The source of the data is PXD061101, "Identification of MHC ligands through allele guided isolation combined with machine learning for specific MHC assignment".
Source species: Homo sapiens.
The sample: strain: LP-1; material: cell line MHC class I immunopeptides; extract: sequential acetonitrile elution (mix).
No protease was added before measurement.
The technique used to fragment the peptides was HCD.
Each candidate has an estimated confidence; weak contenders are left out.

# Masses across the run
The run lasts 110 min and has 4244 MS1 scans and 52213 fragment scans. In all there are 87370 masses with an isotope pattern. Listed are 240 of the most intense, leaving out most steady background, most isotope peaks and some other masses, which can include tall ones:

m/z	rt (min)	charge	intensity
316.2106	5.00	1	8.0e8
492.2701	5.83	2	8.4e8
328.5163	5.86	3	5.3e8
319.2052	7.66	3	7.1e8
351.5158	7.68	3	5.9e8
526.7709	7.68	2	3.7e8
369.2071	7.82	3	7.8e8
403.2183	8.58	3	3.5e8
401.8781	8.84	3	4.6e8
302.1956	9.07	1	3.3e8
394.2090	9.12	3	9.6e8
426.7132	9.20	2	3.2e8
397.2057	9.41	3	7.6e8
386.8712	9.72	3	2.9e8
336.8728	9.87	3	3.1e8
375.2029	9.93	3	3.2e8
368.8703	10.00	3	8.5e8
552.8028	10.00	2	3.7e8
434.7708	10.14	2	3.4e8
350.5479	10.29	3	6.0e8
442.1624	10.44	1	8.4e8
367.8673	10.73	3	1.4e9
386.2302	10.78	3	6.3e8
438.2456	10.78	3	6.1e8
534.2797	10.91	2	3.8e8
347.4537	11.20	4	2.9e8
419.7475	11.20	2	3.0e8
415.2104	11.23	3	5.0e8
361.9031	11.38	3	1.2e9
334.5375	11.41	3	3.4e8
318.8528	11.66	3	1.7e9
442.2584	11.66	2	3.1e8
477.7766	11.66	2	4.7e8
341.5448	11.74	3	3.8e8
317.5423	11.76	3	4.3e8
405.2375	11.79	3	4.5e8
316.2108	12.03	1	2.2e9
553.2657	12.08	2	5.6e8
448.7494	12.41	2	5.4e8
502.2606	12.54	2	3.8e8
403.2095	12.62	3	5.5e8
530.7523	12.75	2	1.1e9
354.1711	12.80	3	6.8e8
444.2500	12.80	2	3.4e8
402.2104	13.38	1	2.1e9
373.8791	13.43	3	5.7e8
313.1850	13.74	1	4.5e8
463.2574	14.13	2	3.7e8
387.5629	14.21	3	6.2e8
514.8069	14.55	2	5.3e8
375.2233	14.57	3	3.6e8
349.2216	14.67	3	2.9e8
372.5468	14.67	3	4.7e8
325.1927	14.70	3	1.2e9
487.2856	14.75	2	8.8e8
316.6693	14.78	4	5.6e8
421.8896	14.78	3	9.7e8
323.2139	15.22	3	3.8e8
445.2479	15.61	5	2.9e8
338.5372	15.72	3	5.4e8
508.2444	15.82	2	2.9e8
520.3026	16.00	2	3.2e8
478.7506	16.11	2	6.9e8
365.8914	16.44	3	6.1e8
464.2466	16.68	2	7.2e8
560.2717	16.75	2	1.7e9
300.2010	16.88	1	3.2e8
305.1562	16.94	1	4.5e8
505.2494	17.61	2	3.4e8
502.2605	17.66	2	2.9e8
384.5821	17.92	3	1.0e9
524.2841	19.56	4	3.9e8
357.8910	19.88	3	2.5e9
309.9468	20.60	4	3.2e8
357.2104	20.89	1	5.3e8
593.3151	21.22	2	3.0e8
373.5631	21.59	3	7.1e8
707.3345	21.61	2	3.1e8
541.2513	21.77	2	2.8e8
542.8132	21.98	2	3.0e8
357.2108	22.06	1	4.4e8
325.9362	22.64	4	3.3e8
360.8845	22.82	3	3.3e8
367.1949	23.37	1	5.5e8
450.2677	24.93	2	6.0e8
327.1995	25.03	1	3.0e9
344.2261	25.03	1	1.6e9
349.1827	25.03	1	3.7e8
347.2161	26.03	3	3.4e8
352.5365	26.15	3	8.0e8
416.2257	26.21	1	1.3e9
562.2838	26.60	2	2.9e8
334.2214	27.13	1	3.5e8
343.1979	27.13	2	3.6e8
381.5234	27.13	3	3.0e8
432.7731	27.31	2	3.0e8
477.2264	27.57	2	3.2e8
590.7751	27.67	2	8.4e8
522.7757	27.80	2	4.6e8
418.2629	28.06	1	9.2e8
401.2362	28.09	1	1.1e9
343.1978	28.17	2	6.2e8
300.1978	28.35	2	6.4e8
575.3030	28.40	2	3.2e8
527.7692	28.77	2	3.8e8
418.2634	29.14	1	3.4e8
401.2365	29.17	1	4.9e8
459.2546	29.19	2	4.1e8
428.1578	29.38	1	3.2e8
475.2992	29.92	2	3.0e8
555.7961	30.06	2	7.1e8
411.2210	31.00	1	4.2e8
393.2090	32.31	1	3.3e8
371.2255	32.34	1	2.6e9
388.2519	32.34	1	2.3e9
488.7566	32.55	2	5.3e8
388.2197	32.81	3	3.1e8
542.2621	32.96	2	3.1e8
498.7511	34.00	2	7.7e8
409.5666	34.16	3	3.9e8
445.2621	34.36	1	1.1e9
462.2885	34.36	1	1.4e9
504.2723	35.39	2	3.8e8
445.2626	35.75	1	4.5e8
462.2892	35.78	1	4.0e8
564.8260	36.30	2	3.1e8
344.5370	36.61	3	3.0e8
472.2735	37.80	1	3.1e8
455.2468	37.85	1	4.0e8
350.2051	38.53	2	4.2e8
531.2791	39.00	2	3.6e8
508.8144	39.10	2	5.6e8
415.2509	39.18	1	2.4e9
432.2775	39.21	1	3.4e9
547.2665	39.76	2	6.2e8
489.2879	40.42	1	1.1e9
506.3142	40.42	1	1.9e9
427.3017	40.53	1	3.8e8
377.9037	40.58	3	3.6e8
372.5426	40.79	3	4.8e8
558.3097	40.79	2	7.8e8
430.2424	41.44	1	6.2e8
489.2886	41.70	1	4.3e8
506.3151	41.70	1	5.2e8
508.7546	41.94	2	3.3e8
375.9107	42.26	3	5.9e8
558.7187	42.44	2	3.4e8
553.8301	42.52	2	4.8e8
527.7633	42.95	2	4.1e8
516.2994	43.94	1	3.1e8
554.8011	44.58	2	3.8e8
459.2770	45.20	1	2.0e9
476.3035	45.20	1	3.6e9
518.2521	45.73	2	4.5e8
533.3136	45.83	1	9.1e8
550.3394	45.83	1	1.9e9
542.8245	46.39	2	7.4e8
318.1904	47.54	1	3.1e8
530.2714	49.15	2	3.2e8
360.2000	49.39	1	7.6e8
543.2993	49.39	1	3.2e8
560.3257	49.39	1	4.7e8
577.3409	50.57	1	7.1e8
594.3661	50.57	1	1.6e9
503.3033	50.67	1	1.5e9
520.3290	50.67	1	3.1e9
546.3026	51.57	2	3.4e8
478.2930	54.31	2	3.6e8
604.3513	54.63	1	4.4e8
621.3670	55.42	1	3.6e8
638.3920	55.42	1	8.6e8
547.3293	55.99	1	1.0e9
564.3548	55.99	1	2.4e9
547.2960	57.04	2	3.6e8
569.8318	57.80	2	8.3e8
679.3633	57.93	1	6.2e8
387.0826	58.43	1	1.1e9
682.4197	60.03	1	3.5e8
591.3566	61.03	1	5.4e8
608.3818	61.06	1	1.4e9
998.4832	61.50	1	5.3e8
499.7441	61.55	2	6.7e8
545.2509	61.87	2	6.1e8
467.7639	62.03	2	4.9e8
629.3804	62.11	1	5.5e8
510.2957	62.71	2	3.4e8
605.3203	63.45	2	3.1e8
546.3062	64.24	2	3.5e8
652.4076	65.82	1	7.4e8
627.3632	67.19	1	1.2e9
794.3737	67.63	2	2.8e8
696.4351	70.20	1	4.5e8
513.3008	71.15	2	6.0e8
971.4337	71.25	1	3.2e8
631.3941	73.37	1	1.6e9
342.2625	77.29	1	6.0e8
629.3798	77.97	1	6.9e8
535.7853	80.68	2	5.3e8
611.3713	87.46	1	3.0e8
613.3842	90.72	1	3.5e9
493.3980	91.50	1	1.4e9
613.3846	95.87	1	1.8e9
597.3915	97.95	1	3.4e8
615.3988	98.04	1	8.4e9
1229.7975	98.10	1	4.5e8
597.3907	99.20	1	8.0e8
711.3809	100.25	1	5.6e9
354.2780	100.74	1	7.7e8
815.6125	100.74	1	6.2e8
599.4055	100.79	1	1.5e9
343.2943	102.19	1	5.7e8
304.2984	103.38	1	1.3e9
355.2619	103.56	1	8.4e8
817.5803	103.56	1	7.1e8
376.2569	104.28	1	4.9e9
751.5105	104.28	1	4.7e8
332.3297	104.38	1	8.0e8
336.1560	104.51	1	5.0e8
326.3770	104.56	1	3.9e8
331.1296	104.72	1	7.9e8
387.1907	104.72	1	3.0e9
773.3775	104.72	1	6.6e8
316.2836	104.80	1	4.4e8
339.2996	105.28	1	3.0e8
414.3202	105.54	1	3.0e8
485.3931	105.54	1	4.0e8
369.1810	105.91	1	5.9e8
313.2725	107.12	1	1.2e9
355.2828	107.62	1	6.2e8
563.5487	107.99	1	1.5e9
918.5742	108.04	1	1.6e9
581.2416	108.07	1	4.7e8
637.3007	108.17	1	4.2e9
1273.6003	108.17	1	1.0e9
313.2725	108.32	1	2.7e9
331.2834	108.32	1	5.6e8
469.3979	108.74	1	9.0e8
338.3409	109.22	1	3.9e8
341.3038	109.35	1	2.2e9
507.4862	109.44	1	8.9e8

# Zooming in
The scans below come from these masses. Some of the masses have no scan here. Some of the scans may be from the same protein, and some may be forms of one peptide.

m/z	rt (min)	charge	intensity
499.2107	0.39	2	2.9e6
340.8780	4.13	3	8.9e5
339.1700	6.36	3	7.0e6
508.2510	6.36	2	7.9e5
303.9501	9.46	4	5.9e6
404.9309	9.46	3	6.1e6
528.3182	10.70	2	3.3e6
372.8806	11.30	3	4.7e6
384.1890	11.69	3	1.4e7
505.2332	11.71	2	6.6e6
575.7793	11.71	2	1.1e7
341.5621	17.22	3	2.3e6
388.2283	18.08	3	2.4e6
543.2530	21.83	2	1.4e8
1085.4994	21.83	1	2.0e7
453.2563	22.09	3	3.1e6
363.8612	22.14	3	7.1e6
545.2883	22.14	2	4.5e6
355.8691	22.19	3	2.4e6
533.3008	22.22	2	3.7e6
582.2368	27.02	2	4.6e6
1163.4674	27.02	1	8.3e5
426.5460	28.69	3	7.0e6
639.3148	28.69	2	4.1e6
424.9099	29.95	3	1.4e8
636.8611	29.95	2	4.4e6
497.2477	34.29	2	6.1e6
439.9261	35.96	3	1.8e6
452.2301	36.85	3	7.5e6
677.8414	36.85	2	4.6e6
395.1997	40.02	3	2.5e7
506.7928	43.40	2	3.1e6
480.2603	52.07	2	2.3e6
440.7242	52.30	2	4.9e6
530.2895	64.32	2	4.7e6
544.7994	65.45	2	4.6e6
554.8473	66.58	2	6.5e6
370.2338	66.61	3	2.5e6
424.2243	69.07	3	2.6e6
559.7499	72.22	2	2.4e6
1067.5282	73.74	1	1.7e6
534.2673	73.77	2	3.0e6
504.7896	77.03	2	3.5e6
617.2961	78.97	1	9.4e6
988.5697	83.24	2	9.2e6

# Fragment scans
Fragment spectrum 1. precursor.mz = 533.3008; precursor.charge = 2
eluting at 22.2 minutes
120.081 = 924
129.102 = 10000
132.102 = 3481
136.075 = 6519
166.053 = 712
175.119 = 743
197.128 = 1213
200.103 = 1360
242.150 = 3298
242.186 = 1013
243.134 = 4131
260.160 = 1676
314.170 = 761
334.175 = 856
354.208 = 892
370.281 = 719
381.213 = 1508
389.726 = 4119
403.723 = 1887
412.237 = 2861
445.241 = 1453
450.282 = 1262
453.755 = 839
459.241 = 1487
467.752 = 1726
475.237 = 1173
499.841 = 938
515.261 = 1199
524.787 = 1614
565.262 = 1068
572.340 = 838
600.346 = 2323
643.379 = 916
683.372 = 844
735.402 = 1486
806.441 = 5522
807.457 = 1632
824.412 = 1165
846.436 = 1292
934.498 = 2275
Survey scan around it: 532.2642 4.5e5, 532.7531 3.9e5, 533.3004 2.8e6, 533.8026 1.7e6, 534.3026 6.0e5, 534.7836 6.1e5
Rank 1: KIKSDYAQL (confidence 99%)
Protein: V-type proton ATPase catalytic subunit A (ATP6V1A, P38606)
Fragment ions: y1 at 132.102, y2 at 260.160, y7 at 824.412, b2 at 242.186, b3 at 370.281, b5 at 572.340, b6 at 735.402, b7 at 806.441, b7++ at 403.723, b8 at 934.498, b8++ at 467.752, y2-H2O at 242.150, y2-NH3 at 243.134, y3-NH3 at 314.170, b8-NH3++ at 459.241, parent-NH3++ at 524.787, int. AQ at 200.103, Y immonium at 136.075

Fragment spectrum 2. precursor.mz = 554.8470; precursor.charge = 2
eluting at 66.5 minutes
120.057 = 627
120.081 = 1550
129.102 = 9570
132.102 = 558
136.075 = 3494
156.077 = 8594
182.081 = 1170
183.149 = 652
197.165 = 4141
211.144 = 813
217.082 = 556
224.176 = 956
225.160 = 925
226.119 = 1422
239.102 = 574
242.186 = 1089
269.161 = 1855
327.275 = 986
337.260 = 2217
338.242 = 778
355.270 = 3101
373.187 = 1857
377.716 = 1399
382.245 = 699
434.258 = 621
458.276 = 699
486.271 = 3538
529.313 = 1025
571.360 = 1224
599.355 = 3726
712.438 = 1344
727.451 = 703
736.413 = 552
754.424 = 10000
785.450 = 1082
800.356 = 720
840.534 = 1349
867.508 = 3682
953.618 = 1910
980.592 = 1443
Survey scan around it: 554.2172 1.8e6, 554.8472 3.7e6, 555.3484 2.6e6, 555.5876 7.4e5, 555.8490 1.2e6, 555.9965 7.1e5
Rank 1: KLLPQFLLH (confidence 99%)
Protein: Carnosine N-methyltransferase (CARNMT1, Q8N4J0)
Fragment ions: y1 at 156.077, y2 at 269.161, y3 at 382.245, y4 at 529.313, y6 at 754.424, y6++ at 377.716, y7 at 867.508, y7++ at 434.258, y8 at 980.592, b2 at 242.186, b3 at 355.270, b6 at 727.451, b7 at 840.534, b8 at 953.618, b2-H2O at 224.176, b2-NH3 at 225.160, b3-H2O at 337.260, b3-NH3 at 338.242, a3 at 327.275, int. LP-CO at 183.149, int. LP at 211.144, int. PQ at 226.119, int. PQF at 373.187, int. LPQF at 486.271, int. PQFLL at 599.355, F immonium at 120.081

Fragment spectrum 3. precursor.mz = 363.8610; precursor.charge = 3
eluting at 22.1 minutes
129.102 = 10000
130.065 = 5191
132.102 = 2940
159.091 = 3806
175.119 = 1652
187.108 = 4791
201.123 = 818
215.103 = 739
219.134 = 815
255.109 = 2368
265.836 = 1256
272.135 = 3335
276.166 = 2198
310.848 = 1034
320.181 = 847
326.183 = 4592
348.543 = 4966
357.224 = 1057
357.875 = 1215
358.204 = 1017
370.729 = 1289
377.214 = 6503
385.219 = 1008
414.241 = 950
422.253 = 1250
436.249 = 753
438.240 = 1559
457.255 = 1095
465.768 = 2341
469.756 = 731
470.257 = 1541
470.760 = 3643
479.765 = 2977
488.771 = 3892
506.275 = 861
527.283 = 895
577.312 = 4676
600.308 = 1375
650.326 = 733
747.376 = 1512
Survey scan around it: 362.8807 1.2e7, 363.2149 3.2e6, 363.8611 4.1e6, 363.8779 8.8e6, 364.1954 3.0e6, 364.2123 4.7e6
Rank 1: DVKPSWTTR (confidence 99%)
Protein: Transmembrane protein 237 (TMEM237, Q96Q45)
Fragment ions: y1 at 175.119, y2 at 276.166, y3 at 377.214, y5 at 650.326, y6 at 747.376, y7++ at 438.240, b2 at 215.103, b5 at 527.283, a2 at 187.108, W immonium at 159.091

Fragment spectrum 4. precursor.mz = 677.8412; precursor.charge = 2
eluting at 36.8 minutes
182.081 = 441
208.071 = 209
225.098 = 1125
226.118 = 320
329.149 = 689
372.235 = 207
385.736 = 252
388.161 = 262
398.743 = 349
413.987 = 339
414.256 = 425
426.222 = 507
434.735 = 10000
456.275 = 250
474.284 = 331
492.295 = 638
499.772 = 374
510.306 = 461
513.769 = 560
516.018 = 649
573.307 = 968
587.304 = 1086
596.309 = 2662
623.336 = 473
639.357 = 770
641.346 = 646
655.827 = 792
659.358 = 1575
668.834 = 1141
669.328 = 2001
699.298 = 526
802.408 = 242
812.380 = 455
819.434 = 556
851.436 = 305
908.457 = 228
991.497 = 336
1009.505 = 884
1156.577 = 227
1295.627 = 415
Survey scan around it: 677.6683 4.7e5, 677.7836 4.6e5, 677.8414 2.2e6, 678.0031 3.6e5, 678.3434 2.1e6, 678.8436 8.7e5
Rank 1: RTRELPDGTFY (confidence 99%)
Protein: Endoribonuclease Dicer (DICER1, Q9UPY3)
Fragment ions: y1 at 182.081, y2 at 329.149, y6 at 699.298, y7 at 812.380, b3 at 414.256, b7++ at 434.735, b9++ at 513.769, b10++ at 587.304, b5-NH3 at 639.357, b7-NH3 at 851.436, b7-NH3++ at 426.222, b8-NH3 at 908.457, b9-NH3 at 1009.505, b10-NH3 at 1156.577, parent-H2O++ at 668.834, parent-NH3++ at 669.328

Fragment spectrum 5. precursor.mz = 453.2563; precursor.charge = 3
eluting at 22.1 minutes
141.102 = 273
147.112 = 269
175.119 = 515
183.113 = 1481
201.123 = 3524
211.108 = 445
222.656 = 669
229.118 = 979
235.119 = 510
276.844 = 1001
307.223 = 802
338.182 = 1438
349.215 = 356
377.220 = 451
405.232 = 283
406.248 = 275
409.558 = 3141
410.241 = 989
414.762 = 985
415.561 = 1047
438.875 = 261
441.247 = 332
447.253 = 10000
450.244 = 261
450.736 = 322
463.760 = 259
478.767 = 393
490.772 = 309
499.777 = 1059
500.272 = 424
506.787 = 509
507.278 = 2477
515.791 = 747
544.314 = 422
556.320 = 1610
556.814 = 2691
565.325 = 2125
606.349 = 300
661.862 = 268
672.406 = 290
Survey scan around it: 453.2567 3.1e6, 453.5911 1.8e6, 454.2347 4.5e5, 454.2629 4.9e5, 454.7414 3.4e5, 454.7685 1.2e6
Rank 1: EVVSDRVERRL (confidence 99%)
Protein: Centrosomal protein of 128 kDa (CEP128, Q6ZU80)
Fragment ions: y3++ at 222.656, y6++ at 414.762, y8++ at 515.791, y9++ at 565.325, y9+++ at 377.220, y10+++ at 410.241, b2 at 229.118, y4-NH3 at 556.320, y6-NH3++ at 406.248, y7-NH3++ at 463.760, y8-H2O++ at 506.787, y8-NH3++ at 507.278, y9-NH3++ at 556.814, y10-NH3++ at 606.349, b2-H2O at 211.108, a2 at 201.123, parent-H2O+++ at 447.253

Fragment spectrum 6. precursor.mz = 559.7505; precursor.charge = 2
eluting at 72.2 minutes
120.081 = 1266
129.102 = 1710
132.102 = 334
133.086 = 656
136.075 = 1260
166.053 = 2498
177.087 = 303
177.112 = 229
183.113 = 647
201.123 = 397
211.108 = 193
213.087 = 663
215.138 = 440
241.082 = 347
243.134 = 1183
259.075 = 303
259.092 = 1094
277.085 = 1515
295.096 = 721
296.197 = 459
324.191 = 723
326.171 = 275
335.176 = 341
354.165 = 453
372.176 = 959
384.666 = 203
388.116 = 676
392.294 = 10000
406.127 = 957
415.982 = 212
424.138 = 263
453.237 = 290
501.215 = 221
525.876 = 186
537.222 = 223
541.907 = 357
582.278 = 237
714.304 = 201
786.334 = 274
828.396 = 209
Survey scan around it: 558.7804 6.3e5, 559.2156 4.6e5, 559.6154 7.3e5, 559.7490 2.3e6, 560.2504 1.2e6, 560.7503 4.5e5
Rank 1: (-17.03)-QVIEEIEEM(+15.99) (confidence 99%)
Protein: Fasciculation and elongation protein zeta-1 (FEZ1, Q99689) (or a close relative)
Fragment ions: y1 at 166.053, y2 at 295.096, y3 at 424.138, y4 at 537.222, b2 at 211.108, b3 at 324.191, b4 at 453.237, b5 at 582.278, y2-H2O at 277.085, y3-H2O at 406.127, a2 at 183.113, a3 at 296.197, int. IEE-H2O at 354.165, int. IEE at 372.176

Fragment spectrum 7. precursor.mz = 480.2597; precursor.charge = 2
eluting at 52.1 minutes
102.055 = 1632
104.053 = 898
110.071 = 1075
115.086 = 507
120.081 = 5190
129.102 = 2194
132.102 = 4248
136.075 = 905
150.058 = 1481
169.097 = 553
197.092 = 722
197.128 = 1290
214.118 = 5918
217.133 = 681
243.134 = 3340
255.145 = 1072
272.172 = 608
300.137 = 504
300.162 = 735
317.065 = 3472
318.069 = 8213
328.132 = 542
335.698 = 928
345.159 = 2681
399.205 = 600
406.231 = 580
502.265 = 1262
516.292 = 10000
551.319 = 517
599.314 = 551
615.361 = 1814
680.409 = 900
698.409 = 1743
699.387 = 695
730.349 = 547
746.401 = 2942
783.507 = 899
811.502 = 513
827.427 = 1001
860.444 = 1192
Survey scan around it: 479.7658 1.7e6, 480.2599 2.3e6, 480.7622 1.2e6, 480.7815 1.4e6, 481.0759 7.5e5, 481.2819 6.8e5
Rank 1: VNMVPFPR (confidence 99%)
Protein: Tubulin beta chain (TUBB, P07437) (or a close relative)
Fragment ions: y2 at 272.172, y4 at 516.292, y5 at 615.361, y6 at 746.401, y7 at 860.444, b2 at 214.118, b3 at 345.159, y2-NH3 at 255.145, b2-NH3 at 197.092, b3-NH3 at 328.132, int. VP at 197.128, M immonium at 104.053, F immonium at 120.081

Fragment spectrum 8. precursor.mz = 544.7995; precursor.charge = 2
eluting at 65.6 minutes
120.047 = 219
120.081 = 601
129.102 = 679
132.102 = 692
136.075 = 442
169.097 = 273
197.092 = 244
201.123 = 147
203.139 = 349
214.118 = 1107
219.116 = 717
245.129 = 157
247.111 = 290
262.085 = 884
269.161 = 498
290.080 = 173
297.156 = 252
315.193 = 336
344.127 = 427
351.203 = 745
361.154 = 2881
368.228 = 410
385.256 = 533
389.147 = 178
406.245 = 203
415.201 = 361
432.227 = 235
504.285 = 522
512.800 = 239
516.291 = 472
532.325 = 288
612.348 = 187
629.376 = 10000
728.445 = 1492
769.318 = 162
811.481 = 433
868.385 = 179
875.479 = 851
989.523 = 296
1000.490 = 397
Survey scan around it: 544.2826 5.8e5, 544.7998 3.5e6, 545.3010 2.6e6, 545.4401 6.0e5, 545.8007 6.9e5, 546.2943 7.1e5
Relative to scan 7, this peptide measures about 129.08 Da heavier. The peaks in common include scan 7's b2. Moved by the same mass: scan 7's y6 to 875.479 (y7 here), y7 to 989.523 (y8 here).
Rank 1: VNM(+15.99)VPFPRL (confidence 99%)
Protein: Tubulin beta chain (TUBB, P07437) (or a close relative)
Fragment ions: y1 at 132.102, y3 at 385.256, y4 at 532.325, y5 at 629.376, y5++ at 315.193, y6 at 728.445, y7 at 875.479, y8 at 989.523, b2 at 214.118, b3 at 361.154, y3-NH3 at 368.228, y5-NH3 at 612.348, y7-CH4SO at 811.481, b2-NH3 at 197.092, b3-CH4SO at 297.156, b3-NH3 at 344.127, parent-CH4SO++ at 512.800, int. M(+15.99)V-CO at 219.116, int. PF at 245.129, int. M(+15.99)V at 247.111, int. NM(+15.99) at 262.085, F immonium at 120.081

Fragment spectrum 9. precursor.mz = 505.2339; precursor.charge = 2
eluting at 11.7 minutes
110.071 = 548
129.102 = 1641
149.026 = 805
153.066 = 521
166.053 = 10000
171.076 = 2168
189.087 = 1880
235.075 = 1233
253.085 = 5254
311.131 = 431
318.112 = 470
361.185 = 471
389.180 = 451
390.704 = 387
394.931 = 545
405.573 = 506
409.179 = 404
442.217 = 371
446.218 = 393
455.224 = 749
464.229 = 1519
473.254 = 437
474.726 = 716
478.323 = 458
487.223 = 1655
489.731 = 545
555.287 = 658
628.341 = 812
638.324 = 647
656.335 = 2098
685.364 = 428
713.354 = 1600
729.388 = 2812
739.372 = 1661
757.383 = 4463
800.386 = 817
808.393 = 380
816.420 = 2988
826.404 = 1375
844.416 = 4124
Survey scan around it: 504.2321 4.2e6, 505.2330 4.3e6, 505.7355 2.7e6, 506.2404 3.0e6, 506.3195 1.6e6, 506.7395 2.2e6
Rank 1: (-17.03)-QIRSSTTSM(+15.99) (confidence 99%)
Protein: 26S proteasome non-ATPase regulatory subunit 2 (PSMD2, Q13200)
Fragment ions: y1 at 166.053, y2 at 253.085, b5 at 555.287, b6 at 656.335, b7 at 757.383, b8 at 844.416, y2-CH4SO at 189.087, y2-H2O at 235.075, b6-H2O at 638.324, b7-H2O at 739.372, b8-H2O at 826.404, a6 at 628.341, a7 at 729.388, a8 at 816.420

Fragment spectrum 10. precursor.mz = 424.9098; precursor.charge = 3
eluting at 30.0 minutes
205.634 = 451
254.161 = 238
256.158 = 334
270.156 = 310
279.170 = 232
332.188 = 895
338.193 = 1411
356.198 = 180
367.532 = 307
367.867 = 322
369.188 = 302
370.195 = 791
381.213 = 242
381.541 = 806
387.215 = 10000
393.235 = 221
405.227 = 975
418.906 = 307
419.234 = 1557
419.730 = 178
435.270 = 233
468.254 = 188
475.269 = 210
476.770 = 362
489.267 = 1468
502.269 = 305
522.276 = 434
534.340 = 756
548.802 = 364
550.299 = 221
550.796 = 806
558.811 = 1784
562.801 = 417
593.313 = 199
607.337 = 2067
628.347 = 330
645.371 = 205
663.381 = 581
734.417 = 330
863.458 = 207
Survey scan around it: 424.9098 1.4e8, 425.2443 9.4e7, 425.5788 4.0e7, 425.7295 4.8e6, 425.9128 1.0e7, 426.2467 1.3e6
Rank 1: RPREAEVRFL (confidence 99%)
Protein: Protein OS-9 (OS9, Q13438)
Fragment ions: y2 at 279.170, y3 at 435.270, y4 at 534.340, y5 at 663.381, y6 at 734.417, y7 at 863.458, y9++ at 558.811, b2 at 254.161, b3++ at 205.634, b4++ at 270.156, b6++ at 370.195, b7++ at 419.730, y5-H2O at 645.371, y9-NH3++ at 550.299, b3-NH3 at 393.235, b4-NH3 at 522.276, b5-NH3 at 593.313, b8-NH3++ at 489.267, b9-NH3++ at 562.801, parent-H2O+++ at 418.906, parent-NH3+++ at 419.234

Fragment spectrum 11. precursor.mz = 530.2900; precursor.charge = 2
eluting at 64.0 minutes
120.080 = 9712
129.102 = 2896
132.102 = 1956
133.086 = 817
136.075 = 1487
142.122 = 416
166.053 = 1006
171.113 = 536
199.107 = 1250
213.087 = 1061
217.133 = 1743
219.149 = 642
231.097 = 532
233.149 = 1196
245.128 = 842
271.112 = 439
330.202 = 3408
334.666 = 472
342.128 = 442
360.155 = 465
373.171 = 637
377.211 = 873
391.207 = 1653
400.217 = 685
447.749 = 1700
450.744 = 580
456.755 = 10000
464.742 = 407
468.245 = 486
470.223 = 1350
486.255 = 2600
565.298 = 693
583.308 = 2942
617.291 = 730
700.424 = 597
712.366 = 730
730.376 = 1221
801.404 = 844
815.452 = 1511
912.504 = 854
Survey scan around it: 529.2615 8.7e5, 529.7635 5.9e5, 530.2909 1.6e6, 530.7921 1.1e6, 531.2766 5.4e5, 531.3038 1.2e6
Rank 1: FPDEKIPTL (confidence 99%)
Protein: Glycerophosphodiester phosphodiesterase 1 (GDE1, Q9NZC3)
Fragment ions: y1 at 132.102, y2 at 233.149, y3 at 330.202, y6 at 700.424, y7 at 815.452, y8 at 912.504, y8++ at 456.755, b2 at 245.128, b3 at 360.155, b5 at 617.291, b6 at 730.376, b8++ at 464.742, y8-H2O++ at 447.749, b6-H2O at 712.366, a2 at 217.133, int. PT-CO at 171.113, int. PT at 199.107, int. PD at 213.087, int. PDE at 342.128, int. DEK at 373.171, int. PDEK at 470.223, int. DEKI at 486.255, int. PDEKI at 583.308, F immonium at 120.080

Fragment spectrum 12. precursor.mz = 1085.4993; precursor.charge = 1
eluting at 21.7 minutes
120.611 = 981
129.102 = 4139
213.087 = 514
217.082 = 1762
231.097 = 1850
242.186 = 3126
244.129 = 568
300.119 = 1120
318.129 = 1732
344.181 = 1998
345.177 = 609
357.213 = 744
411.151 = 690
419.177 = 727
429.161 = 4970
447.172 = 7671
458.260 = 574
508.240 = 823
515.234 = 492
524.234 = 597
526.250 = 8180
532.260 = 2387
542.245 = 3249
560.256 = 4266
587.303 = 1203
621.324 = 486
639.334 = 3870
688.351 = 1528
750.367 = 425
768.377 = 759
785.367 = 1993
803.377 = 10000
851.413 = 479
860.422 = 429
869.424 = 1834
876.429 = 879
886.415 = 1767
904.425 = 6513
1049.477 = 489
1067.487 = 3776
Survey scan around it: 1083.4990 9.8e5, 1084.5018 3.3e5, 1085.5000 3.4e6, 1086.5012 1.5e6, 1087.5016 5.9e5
Rank 1: SETELKDTY (confidence 99%)
Protein: 26S proteasome non-ATPase regulatory subunit 2 (PSMD2, Q13200)
Fragment ions: y4 at 526.250, y5 at 639.334, y6 at 768.377, y7 at 869.424, b2 at 217.082, b3 at 318.129, b4 at 447.172, b5 at 560.256, b6 at 688.351, b7 at 803.377, b8 at 904.425, y4-H2O at 508.240, y5-H2O at 621.324, y6-H2O at 750.367, y7-H2O at 851.413, b4-H2O at 429.161, b5-H2O at 542.245, b7-H2O at 785.367, b8-H2O at 886.415, a4 at 419.177, a5 at 532.260, a8 at 876.429, parent-H2O at 1067.487, int. ET-H2O at 213.087, int. ET at 231.097, int. LK at 242.186, int. KD at 244.129, int. TEL at 344.181, int. KDT at 345.177, int. LKD at 357.213, int. LKDT at 458.260

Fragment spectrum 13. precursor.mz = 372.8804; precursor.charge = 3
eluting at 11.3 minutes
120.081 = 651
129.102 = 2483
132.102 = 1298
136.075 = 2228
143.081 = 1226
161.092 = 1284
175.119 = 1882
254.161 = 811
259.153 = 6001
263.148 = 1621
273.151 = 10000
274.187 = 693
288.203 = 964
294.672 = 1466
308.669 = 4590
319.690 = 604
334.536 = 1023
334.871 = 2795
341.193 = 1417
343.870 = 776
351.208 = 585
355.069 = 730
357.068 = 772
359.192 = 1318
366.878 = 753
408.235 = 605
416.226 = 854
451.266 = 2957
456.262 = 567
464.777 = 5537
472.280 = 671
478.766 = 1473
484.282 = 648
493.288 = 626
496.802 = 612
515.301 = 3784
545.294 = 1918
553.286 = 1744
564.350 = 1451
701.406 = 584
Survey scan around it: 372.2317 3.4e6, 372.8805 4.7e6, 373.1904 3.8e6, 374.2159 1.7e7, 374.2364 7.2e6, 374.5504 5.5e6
Rank 1: STARHLYLR (confidence 99%)
Protein: Small ribosomal subunit protein eS19 (RPS19, P39019)
Fragment ions: y1 at 175.119, y2 at 288.203, y3 at 451.266, y4 at 564.350, y5 at 701.406, y5++ at 351.208, y7++ at 464.777, y8++ at 515.301, y8+++ at 343.870, b4 at 416.226, b5 at 553.286, y7-NH3++ at 456.262, a2 at 161.092, parent-H2O+++ at 366.878, Y immonium at 136.075

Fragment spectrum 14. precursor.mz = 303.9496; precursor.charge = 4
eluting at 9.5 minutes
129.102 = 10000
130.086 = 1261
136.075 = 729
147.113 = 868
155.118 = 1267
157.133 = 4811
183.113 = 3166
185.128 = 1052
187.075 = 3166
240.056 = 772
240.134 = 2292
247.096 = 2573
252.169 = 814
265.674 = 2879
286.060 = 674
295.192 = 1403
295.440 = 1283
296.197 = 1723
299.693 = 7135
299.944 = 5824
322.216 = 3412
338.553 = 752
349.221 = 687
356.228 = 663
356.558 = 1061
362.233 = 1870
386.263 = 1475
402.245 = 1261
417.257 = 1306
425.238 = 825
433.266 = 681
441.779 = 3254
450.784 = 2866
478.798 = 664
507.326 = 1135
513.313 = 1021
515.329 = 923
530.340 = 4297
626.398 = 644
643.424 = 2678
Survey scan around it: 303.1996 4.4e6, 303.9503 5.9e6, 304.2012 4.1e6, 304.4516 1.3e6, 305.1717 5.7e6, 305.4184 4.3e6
Rank 1: KAIEKILRNK (confidence 99%)
Protein: Endoribonuclease Dicer (DICER1, Q9UPY3)
Fragment ions: y1 at 147.113, y3 at 417.257, y4 at 530.340, y4++ at 265.674, y5 at 643.424, y5++ at 322.216, y6++ at 386.263, y7++ at 450.784, y8++ at 507.326, y8+++ at 338.553, y9+++ at 362.233, b9+++ at 356.228, y1-H2O at 129.102, y1-NH3 at 130.086, y4-NH3 at 513.313, y5-NH3 at 626.398, y7-H2O++ at 441.779, b2-NH3 at 183.113, b3-NH3 at 296.197, b4-NH3 at 425.238, parent-NH3++++ at 299.693, int. AI-CO at 157.133, int. AI at 185.128, parent-NH3++++ M+1 at 299.944

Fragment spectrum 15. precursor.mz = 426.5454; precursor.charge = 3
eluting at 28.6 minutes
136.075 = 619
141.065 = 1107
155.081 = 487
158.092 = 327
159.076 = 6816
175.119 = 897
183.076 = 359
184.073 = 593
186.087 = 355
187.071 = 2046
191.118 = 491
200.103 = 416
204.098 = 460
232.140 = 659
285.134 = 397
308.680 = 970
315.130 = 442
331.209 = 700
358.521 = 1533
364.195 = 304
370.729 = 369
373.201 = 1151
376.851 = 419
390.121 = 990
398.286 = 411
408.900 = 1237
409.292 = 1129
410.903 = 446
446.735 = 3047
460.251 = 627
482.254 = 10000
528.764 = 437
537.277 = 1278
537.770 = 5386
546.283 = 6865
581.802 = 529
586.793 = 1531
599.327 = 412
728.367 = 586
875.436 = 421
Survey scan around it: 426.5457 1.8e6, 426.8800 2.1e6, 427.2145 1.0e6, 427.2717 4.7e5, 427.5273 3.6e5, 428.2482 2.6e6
Rank 1: DAQAFEREVGR (confidence 99%)
Protein: Integrin beta-7 (ITGB7, P26010)
Fragment ions: y1 at 175.119, y2 at 232.140, y3 at 331.209, y4 at 460.251, y5++ at 308.680, y6++ at 373.201, y7++ at 446.735, y8++ at 482.254, y9++ at 546.283, y10++ at 581.802, b2 at 187.071, b3 at 315.130, y1-NH3 at 158.092, y5-NH3 at 599.327, y6-NH3 at 728.367, y6-H2O++ at 364.195, y7-NH3 at 875.436, y9-H2O++ at 537.277, y9-NH3++ at 537.770, a2 at 159.076, int. AQ at 200.103

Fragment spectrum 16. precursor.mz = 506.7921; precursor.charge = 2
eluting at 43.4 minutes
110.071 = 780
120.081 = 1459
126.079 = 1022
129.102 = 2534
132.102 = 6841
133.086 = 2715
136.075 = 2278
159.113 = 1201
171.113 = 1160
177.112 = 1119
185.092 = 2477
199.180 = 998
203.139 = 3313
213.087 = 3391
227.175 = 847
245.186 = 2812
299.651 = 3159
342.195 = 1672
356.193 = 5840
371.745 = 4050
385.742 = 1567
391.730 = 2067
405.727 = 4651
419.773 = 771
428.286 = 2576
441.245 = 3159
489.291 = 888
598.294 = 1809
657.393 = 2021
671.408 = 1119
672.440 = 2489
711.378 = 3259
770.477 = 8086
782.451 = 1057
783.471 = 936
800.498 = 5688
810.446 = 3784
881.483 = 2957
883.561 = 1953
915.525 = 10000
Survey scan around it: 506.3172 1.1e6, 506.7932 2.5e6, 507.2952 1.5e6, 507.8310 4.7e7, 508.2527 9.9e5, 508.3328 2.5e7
Rank 1: PDQTRIVAL (confidence 99%)
Protein: rRNA 2'-O-methyltransferase fibrillarin (FBL, P22087)
Fragment ions: y1 at 132.102, y2 at 203.139, y6 at 672.440, y7 at 800.498, y8 at 915.525, b2 at 213.087, b5 at 598.294, b5++ at 299.651, b6 at 711.378, b6++ at 356.193, b7 at 810.446, b7++ at 405.727, b8 at 881.483, b8++ at 441.245, y7-NH3 at 783.471, a2 at 185.092, a7 at 782.451, int. VA at 171.113

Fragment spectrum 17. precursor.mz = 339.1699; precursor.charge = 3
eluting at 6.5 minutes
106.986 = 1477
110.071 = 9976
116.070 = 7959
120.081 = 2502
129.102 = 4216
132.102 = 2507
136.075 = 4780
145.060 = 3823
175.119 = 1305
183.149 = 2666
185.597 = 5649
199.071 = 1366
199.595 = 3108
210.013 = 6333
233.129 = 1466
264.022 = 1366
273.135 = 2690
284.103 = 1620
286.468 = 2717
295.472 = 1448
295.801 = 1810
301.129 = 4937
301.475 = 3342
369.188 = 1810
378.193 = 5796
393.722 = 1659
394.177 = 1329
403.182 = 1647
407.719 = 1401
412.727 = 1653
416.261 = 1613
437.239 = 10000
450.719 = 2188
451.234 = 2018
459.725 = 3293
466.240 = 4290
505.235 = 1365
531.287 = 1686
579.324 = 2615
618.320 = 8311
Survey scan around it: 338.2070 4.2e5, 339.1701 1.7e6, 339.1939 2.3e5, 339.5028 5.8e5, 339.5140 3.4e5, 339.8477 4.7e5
Rank 1: PYHSDRQL (confidence 99%)
Protein: 26S proteasome non-ATPase regulatory subunit 2 (PSMD2, Q13200)
Fragment ions: y1 at 132.102, y3 at 416.261, y4 at 531.287, y5 at 618.320, y6++ at 378.193, y7++ at 459.725, b3++ at 199.595, y6-H2O++ at 369.188, y7-H2O++ at 450.719, a2 at 233.129, H immonium at 110.071, Y immonium at 136.075

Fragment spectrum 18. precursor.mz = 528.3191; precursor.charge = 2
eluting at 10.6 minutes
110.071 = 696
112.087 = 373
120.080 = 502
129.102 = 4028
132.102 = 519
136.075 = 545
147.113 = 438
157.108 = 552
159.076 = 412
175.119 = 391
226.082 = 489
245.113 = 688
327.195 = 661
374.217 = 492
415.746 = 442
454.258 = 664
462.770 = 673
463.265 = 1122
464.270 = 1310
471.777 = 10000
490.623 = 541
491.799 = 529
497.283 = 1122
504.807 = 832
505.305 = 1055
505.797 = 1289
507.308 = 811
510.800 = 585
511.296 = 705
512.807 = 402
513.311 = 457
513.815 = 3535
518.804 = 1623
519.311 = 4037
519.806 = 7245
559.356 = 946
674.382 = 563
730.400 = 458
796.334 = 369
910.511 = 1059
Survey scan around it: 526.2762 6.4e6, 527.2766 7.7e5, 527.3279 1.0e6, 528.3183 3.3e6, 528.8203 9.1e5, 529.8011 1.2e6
Rank 1: KPRDRISAI (confidence 99%)
Protein: Glycerophosphodiester phosphodiesterase 1 (GDE1, Q9NZC3)
Fragment ions: y1 at 132.102, y5 at 559.356, y6 at 674.382, y7++ at 415.746, y8++ at 464.270, b4 at 497.283, b5++ at 327.195, b8++ at 462.770, y8-NH3 at 910.511, b8-NH3++ at 454.258, parent-H2O++ at 519.311, parent-NH3++ at 519.806, R-NH3 immonium at 112.087

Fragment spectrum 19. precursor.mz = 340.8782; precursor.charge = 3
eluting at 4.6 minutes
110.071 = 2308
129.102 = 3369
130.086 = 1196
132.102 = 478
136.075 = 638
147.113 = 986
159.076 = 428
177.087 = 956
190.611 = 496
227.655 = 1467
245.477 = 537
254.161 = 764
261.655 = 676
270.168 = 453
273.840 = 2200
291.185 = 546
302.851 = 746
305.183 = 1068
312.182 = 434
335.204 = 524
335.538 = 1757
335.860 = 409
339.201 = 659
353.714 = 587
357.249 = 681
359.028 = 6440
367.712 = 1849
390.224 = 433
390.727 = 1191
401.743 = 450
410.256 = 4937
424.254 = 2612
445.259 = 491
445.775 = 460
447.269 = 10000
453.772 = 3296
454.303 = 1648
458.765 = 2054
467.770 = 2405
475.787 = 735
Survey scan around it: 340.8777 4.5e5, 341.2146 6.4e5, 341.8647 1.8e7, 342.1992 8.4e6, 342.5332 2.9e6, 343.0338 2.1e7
Rank 1: KITSHPPLK (confidence 90%)
Protein: Janus kinase and microtubule-interacting protein 2 (JAKMIP2, Q96AA8)
Fragment ions: y1 at 147.113, y3 at 357.249, y4 at 454.303, y4++ at 227.655, y7++ at 390.224, y1-H2O at 129.102, y1-NH3 at 130.086, parent-NH3+++ at 335.204, H immonium at 110.071

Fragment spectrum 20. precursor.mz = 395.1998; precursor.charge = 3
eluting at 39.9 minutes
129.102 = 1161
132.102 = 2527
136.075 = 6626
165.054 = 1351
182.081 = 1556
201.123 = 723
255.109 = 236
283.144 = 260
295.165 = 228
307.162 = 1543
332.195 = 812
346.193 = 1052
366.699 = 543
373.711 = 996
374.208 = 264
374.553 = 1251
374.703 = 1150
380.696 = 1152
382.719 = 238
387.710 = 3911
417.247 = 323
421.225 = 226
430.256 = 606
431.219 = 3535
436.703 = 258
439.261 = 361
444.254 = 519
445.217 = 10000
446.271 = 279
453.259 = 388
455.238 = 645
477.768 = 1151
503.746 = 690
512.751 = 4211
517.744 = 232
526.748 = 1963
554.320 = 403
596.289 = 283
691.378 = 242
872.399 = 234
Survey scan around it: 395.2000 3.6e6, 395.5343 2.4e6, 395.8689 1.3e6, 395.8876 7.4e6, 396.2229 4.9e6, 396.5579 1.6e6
Rank 1: none found

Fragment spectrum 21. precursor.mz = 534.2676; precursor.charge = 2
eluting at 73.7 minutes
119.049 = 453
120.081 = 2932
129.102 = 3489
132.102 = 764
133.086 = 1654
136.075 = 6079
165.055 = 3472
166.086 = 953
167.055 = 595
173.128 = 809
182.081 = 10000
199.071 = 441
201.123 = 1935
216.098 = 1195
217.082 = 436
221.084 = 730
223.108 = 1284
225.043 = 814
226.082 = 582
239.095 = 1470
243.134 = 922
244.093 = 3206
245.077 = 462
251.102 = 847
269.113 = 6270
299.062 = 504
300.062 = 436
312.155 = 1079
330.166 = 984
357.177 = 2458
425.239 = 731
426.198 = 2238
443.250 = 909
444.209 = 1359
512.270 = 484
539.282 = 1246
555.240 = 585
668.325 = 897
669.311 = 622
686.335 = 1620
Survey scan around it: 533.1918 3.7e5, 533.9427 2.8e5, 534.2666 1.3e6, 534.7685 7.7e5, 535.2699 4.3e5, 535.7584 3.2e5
Rank 1: NELSIELSY (confidence 99%)
Protein: Carnosine N-methyltransferase (CARNMT1, Q8N4J0)
Fragment ions: y1 at 182.081, y2 at 269.113, b2 at 244.093, b3 at 357.177, b4 at 444.209, b6 at 686.335, y2-H2O at 251.102, b2-H2O at 226.082, b4-H2O at 426.198, b5-H2O at 539.282, b6-H2O at 668.325, b6-NH3 at 669.311, a2 at 216.098, int. LS-CO at 173.128, int. LS at 201.123, int. EL at 243.134, int. ELS-H2O at 312.155, int. ELS at 330.166, int. ELSI at 443.250, Y immonium at 136.075

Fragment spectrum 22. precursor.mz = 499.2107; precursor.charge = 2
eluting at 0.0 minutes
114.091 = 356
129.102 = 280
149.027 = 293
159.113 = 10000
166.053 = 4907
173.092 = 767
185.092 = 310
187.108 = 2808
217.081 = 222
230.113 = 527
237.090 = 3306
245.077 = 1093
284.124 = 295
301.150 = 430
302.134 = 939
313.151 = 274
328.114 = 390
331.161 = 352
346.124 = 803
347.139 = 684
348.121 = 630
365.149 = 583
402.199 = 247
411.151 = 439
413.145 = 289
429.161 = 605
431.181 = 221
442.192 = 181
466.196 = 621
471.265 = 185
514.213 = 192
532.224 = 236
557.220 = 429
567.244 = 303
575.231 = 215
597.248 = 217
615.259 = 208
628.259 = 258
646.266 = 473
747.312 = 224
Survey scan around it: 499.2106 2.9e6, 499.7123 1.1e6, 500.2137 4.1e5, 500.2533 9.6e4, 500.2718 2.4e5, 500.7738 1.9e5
Rank 1: SVDETTQAM(+15.99) (confidence 99%)
Protein: Splicing factor U2AF 65 kDa subunit (U2AF2, P26368)
Fragment ions: y1 at 166.053, y2 at 237.090, y3 at 365.149, y4 at 466.196, y5 at 567.244, b2 at 187.108, b3 at 302.134, b4 at 431.181, b5 at 532.224, y2-CH4SO at 173.092, y3-CH4SO at 301.150, y3-H2O at 347.139, y3-NH3 at 348.121, y4-CH4SO at 402.199, y7-CH4SO at 747.312, b3-H2O at 284.124, b5-H2O at 514.213, b6-H2O at 615.259, a2 at 159.113, int. DE-CO at 217.081, int. TQ at 230.113, int. DE at 245.077, int. TTQ-H2O at 313.151, int. DET-H2O at 328.114, int. TTQ at 331.161, int. DET at 346.124

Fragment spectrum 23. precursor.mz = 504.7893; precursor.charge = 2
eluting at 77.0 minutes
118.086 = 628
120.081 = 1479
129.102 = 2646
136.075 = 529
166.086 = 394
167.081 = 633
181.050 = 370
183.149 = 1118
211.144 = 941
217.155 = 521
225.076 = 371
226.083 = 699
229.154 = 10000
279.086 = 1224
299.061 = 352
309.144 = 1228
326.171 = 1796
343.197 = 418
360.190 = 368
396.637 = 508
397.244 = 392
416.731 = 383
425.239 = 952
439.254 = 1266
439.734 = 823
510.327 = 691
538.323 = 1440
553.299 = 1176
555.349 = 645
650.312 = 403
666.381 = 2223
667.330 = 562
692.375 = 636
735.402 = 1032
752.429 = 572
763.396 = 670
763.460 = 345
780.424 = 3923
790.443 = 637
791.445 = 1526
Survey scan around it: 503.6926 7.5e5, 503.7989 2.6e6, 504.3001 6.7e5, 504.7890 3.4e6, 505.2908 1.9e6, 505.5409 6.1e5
Rank 1: LDPVLQNPL (confidence 99%)
Protein: Zinc finger protein basonuclin-2 (BNC2, Q6ZN30)
Fragment ions: y2 at 229.154, y3 at 343.197, b3 at 326.171, b4 at 425.239, b5 at 538.323, b6 at 666.381, b7 at 780.424, y2-H2O at 211.144, b7-NH3 at 763.396, a4 at 397.244, a5 at 510.327, a7 at 752.429

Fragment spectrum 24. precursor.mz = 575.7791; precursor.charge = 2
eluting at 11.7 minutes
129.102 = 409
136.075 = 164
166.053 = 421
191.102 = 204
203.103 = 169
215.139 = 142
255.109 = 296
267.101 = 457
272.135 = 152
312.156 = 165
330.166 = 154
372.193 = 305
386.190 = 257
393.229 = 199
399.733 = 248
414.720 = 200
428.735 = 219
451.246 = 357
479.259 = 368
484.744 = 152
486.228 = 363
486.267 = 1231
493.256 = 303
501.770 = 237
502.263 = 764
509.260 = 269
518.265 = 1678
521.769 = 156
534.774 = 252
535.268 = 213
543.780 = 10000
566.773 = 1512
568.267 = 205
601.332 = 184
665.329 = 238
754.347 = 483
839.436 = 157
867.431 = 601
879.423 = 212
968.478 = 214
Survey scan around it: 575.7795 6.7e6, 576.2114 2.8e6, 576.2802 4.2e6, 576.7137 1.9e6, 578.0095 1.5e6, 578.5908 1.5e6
Rank 1: DRVDREITM(+15.99) (confidence 99%)
Protein: Nuclear receptor corepressor 2 (NCOR2, Q9Y618)
Fragment ions: y1 at 166.053, y2 at 267.101, y5 at 665.329, y7 at 879.423, y8++ at 518.265, b2 at 272.135, b4 at 486.228, b6++ at 386.190, b8++ at 493.256, y2-CH4SO at 203.103, y5-CH4SO at 601.332, y8-CH4SO++ at 486.267, y8-H2O++ at 509.260, b2-NH3 at 255.109, b6-NH3 at 754.347, b7-NH3 at 867.431, b8-NH3 at 968.478, b8-NH3++ at 484.744, parent-CH4SO++ at 543.780, parent-H2O++ at 566.773

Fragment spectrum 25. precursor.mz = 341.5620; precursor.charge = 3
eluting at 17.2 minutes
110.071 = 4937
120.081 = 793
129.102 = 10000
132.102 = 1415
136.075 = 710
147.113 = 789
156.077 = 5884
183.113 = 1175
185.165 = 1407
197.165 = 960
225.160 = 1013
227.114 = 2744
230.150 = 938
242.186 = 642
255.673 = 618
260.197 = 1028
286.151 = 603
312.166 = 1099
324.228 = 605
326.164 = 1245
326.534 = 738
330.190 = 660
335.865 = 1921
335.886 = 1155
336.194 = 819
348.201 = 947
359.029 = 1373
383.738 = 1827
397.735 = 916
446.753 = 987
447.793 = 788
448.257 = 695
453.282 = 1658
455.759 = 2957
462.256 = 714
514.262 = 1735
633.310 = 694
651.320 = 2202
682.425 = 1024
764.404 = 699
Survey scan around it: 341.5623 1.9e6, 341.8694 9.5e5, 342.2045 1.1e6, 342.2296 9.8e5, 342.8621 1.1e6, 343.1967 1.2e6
Rank 1: KLVTKIIAH (confidence 99%)
Protein: Leucyl-cystinyl aminopeptidase (LNPEP, Q9UIQ6)
Fragment ions: y1 at 156.077, y2 at 227.114, y4 at 453.282, y6 at 682.425, y8++ at 447.793, b2 at 242.186, b2-NH3 at 225.160, b3-NH3 at 324.228, parent-NH3+++ at 335.886, H immonium at 110.071

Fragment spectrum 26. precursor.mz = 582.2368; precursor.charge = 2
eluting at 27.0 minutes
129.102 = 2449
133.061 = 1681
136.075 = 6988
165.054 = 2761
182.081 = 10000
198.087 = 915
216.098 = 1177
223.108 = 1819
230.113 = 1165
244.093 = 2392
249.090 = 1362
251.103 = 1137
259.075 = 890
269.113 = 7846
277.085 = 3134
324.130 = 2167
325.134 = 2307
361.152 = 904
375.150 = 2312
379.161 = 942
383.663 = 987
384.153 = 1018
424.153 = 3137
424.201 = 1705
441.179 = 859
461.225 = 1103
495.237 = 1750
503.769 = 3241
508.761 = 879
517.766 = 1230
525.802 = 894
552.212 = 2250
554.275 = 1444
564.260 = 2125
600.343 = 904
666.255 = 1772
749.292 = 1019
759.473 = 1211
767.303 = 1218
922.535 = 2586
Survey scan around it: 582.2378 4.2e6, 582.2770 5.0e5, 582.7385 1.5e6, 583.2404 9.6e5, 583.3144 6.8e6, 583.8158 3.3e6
Rank 1: M(+15.99)EFQNTQSY (confidence 99%)
Protein: FERM, ARHGEF and pleckstrin domain-containing protein 2 (FARP2, O94887)
Fragment ions: y1 at 182.081, y2 at 269.113, b2 at 277.085, b3 at 424.153, b4 at 552.212, b5 at 666.255, b6 at 767.303, y2-H2O at 251.103, y3-H2O at 379.161, b2-H2O at 259.075, b6-H2O at 749.292, a2 at 249.090, int. NT-H2O at 198.087, int. NT at 216.098, int. TQ at 230.113, Y immonium at 136.075

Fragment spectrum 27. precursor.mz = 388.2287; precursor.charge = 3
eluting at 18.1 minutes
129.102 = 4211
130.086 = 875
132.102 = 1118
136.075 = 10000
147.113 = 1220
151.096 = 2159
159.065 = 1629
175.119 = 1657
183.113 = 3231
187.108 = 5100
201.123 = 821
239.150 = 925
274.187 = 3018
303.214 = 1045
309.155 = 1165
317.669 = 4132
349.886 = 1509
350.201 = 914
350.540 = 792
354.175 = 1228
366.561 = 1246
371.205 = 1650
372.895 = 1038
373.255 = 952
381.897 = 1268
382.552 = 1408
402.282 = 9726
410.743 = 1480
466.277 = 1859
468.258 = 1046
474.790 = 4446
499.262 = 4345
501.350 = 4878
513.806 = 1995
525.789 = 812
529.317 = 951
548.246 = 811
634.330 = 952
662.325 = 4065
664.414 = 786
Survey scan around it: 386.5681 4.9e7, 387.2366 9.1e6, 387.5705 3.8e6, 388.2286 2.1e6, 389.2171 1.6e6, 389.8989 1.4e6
Rank 1: DVRQYVVRK (confidence 99%)
Protein: Small ribosomal subunit protein eS6 (RPS6, P62753)
Fragment ions: y1 at 147.113, y2 at 303.214, y3 at 402.282, y4 at 501.350, y5 at 664.414, y7++ at 474.790, y8+++ at 349.886, b3 at 371.205, b4 at 499.262, b5 at 662.325, y1-H2O at 129.102, y1-NH3 at 130.086, y7-NH3++ at 466.277, b3-NH3 at 354.175, a2 at 187.108, a5 at 634.330, parent-NH3+++ at 382.552, Y immonium at 136.075

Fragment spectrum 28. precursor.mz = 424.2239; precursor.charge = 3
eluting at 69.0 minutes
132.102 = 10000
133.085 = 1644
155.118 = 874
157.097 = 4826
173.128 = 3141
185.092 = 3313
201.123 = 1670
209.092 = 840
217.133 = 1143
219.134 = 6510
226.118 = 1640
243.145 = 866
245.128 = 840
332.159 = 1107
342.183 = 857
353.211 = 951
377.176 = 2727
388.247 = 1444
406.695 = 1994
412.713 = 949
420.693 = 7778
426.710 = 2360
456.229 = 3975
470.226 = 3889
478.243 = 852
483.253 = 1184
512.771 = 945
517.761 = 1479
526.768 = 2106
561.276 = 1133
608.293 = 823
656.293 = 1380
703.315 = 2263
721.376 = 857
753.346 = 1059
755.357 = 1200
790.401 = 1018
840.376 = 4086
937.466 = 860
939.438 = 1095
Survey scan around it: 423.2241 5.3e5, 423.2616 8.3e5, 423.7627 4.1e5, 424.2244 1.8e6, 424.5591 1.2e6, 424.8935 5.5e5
Rank 1: SPFSFHHVLSL (confidence 99%)
Protein: Integrin beta-7 (ITGB7, P26010)
Fragment ions: y1 at 132.102, y2 at 219.134, b2 at 185.092, b3 at 332.159, b6 at 703.315, b7 at 840.376, b7++ at 420.693, b8 at 939.438, b8++ at 470.226, b9++ at 526.768, y2-H2O at 201.123, b9-H2O++ at 517.761, b10-H2O++ at 561.276, a2 at 157.097, int. PF-CO at 217.133, int. PF at 245.128, int. PFSFHH at 753.346

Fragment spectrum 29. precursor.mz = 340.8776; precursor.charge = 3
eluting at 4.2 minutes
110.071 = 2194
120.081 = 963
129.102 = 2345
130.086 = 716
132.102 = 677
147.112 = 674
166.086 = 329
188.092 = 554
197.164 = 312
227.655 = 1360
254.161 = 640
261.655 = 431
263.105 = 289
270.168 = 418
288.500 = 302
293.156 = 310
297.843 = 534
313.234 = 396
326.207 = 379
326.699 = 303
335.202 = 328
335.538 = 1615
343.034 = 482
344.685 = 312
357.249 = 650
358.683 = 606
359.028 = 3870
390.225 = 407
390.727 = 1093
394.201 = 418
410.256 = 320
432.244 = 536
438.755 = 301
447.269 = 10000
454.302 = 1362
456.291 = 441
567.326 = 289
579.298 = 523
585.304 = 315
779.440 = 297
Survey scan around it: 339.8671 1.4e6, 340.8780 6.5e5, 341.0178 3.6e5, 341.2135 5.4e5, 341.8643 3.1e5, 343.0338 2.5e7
Same precursor as scan 19 and at about the same time. The peaks in common include that scan's y1, y3, y4, y4++ and y7++.
Rank 1: KITSHPPLK (confidence 99%)
Protein: Janus kinase and microtubule-interacting protein 2 (JAKMIP2, Q96AA8)
Fragment ions: y1 at 147.112, y3 at 357.249, y4 at 454.302, y4++ at 227.655, y7 at 779.440, y7++ at 390.225, b5 at 567.326, y1-H2O at 129.102, y1-NH3 at 130.086, b3-NH3 at 326.207, parent-NH3+++ at 335.202, H immonium at 110.071

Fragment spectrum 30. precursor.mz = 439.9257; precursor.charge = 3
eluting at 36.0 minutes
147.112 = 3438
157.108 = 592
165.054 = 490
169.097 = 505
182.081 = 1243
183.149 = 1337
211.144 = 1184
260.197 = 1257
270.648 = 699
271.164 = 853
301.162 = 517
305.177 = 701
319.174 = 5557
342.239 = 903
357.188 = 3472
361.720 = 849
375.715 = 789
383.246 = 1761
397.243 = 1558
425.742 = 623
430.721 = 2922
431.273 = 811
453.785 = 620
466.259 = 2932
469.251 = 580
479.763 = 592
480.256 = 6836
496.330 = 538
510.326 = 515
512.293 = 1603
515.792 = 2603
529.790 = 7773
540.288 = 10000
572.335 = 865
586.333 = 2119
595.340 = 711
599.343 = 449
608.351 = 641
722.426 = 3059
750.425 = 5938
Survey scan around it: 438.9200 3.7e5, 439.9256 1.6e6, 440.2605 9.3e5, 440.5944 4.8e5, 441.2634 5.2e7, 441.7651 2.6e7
Rank 1: RIRDGDFVVLK (confidence 99%)
Protein: tRNA (adenine(58)-N(1))-methyltransferase non-catalytic subunit TRM6 (TRMT6, Q9UJA5)
Fragment ions: y1 at 147.112, y2 at 260.197, b4++ at 271.164, b6++ at 357.188, b7++ at 430.721, b8++ at 480.256, b9++ at 529.790, b10++ at 586.333, y3-NH3 at 342.239, y9-H2O++ at 515.792, y10-H2O++ at 572.335

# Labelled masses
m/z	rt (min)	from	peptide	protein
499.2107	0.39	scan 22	SVDETTQAM(+15.99)	U2AF2
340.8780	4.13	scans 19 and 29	KITSHPPLK	JAKMIP2
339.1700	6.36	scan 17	PYHSDRQL	PSMD2
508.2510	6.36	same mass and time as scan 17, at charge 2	PYHSDRQL	PSMD2
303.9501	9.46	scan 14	KAIEKILRNK	DICER1
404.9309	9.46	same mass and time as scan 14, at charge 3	KAIEKILRNK	DICER1
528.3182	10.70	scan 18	KPRDRISAI	GDE1
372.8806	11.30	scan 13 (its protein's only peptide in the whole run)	STARHLYLR	RPS19 (rests on one peptide)
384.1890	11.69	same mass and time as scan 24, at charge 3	DRVDREITM(+15.99)	NCOR2
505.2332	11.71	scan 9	(-17.03)-QIRSSTTSM(+15.99)	PSMD2
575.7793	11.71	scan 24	DRVDREITM(+15.99)	NCOR2
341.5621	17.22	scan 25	KLVTKIIAH	LNPEP
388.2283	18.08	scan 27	DVRQYVVRK	RPS6
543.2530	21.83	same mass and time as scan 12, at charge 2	SETELKDTY	PSMD2
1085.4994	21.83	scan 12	SETELKDTY	PSMD2
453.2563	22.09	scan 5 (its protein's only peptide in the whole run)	EVVSDRVERRL	CEP128 (rests on one peptide)
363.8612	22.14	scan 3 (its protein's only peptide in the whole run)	DVKPSWTTR	TMEM237 (rests on one peptide)
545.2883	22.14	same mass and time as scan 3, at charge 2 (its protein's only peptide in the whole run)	DVKPSWTTR	TMEM237 (rests on one peptide)
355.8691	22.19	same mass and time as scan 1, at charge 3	KIKSDYAQL	ATP6V1A
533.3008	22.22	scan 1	KIKSDYAQL	ATP6V1A
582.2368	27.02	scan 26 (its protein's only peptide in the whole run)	M(+15.99)EFQNTQSY	FARP2 (rests on one peptide)
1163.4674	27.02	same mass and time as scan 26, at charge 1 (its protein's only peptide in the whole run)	M(+15.99)EFQNTQSY	FARP2 (rests on one peptide)
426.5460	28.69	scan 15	DAQAFEREVGR	ITGB7
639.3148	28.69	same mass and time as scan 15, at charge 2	DAQAFEREVGR	ITGB7
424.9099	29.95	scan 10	RPREAEVRFL	OS9
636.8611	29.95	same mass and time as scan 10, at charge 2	RPREAEVRFL	OS9
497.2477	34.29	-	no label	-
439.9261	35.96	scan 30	RIRDGDFVVLK	TRMT6
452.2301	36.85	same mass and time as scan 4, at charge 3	RTRELPDGTFY	DICER1
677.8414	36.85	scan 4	RTRELPDGTFY	DICER1
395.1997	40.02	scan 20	no label	-
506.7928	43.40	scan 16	PDQTRIVAL	FBL
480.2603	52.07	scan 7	VNMVPFPR	TUBB (or a close relative)
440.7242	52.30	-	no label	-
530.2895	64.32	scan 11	FPDEKIPTL	GDE1
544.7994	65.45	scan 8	VNM(+15.99)VPFPRL	TUBB (or a close relative)
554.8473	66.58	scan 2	KLLPQFLLH	CARNMT1
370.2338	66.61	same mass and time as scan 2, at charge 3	KLLPQFLLH	CARNMT1
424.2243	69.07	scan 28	SPFSFHHVLSL	ITGB7
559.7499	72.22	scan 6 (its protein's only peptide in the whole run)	(-17.03)-QVIEEIEEM(+15.99)	FEZ1 (or a close relative) (rests on one peptide)
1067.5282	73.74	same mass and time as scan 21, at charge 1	NELSIELSY	CARNMT1
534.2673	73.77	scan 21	NELSIELSY	CARNMT1
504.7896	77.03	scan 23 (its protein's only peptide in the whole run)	LDPVLQNPL	BNC2 (rests on one peptide)
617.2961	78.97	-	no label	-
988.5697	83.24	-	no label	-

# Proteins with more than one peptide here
- Scans 2 and 21: 2 peptides of Carnosine N-methyltransferase (CARNMT1, Q8N4J0). These scans cover residues 100-108 and 353-361 of its 409 residues.
- Scans 4 and 14: 2 peptides of Endoribonuclease Dicer (DICER1, Q9UPY3). These scans cover residues 580-589 and 654-664 of its 1922 residues.
- Scans 7 and 8: 2 peptides of Tubulin beta chain (TUBB, P07437). These scans cover residues 255-263 of its 444 residues. Each could also come from a close relative.
- Scans 9, 12 and 17: 3 peptides of 26S proteasome non-ATPase regulatory subunit 2 (PSMD2, Q13200). These scans cover residues 81-89, 546-554 and 780-787 of its 908 residues.
- Scans 11 and 18: 2 peptides of Glycerophosphodiester phosphodiesterase 1 (GDE1, Q9NZC3). These scans cover residues 60-68 and 149-157 of its 331 residues.
- Scans 15 and 28: 2 peptides of Integrin beta-7 (ITGB7, P26010). These scans cover residues 225-235 and 238-248 of its 798 residues.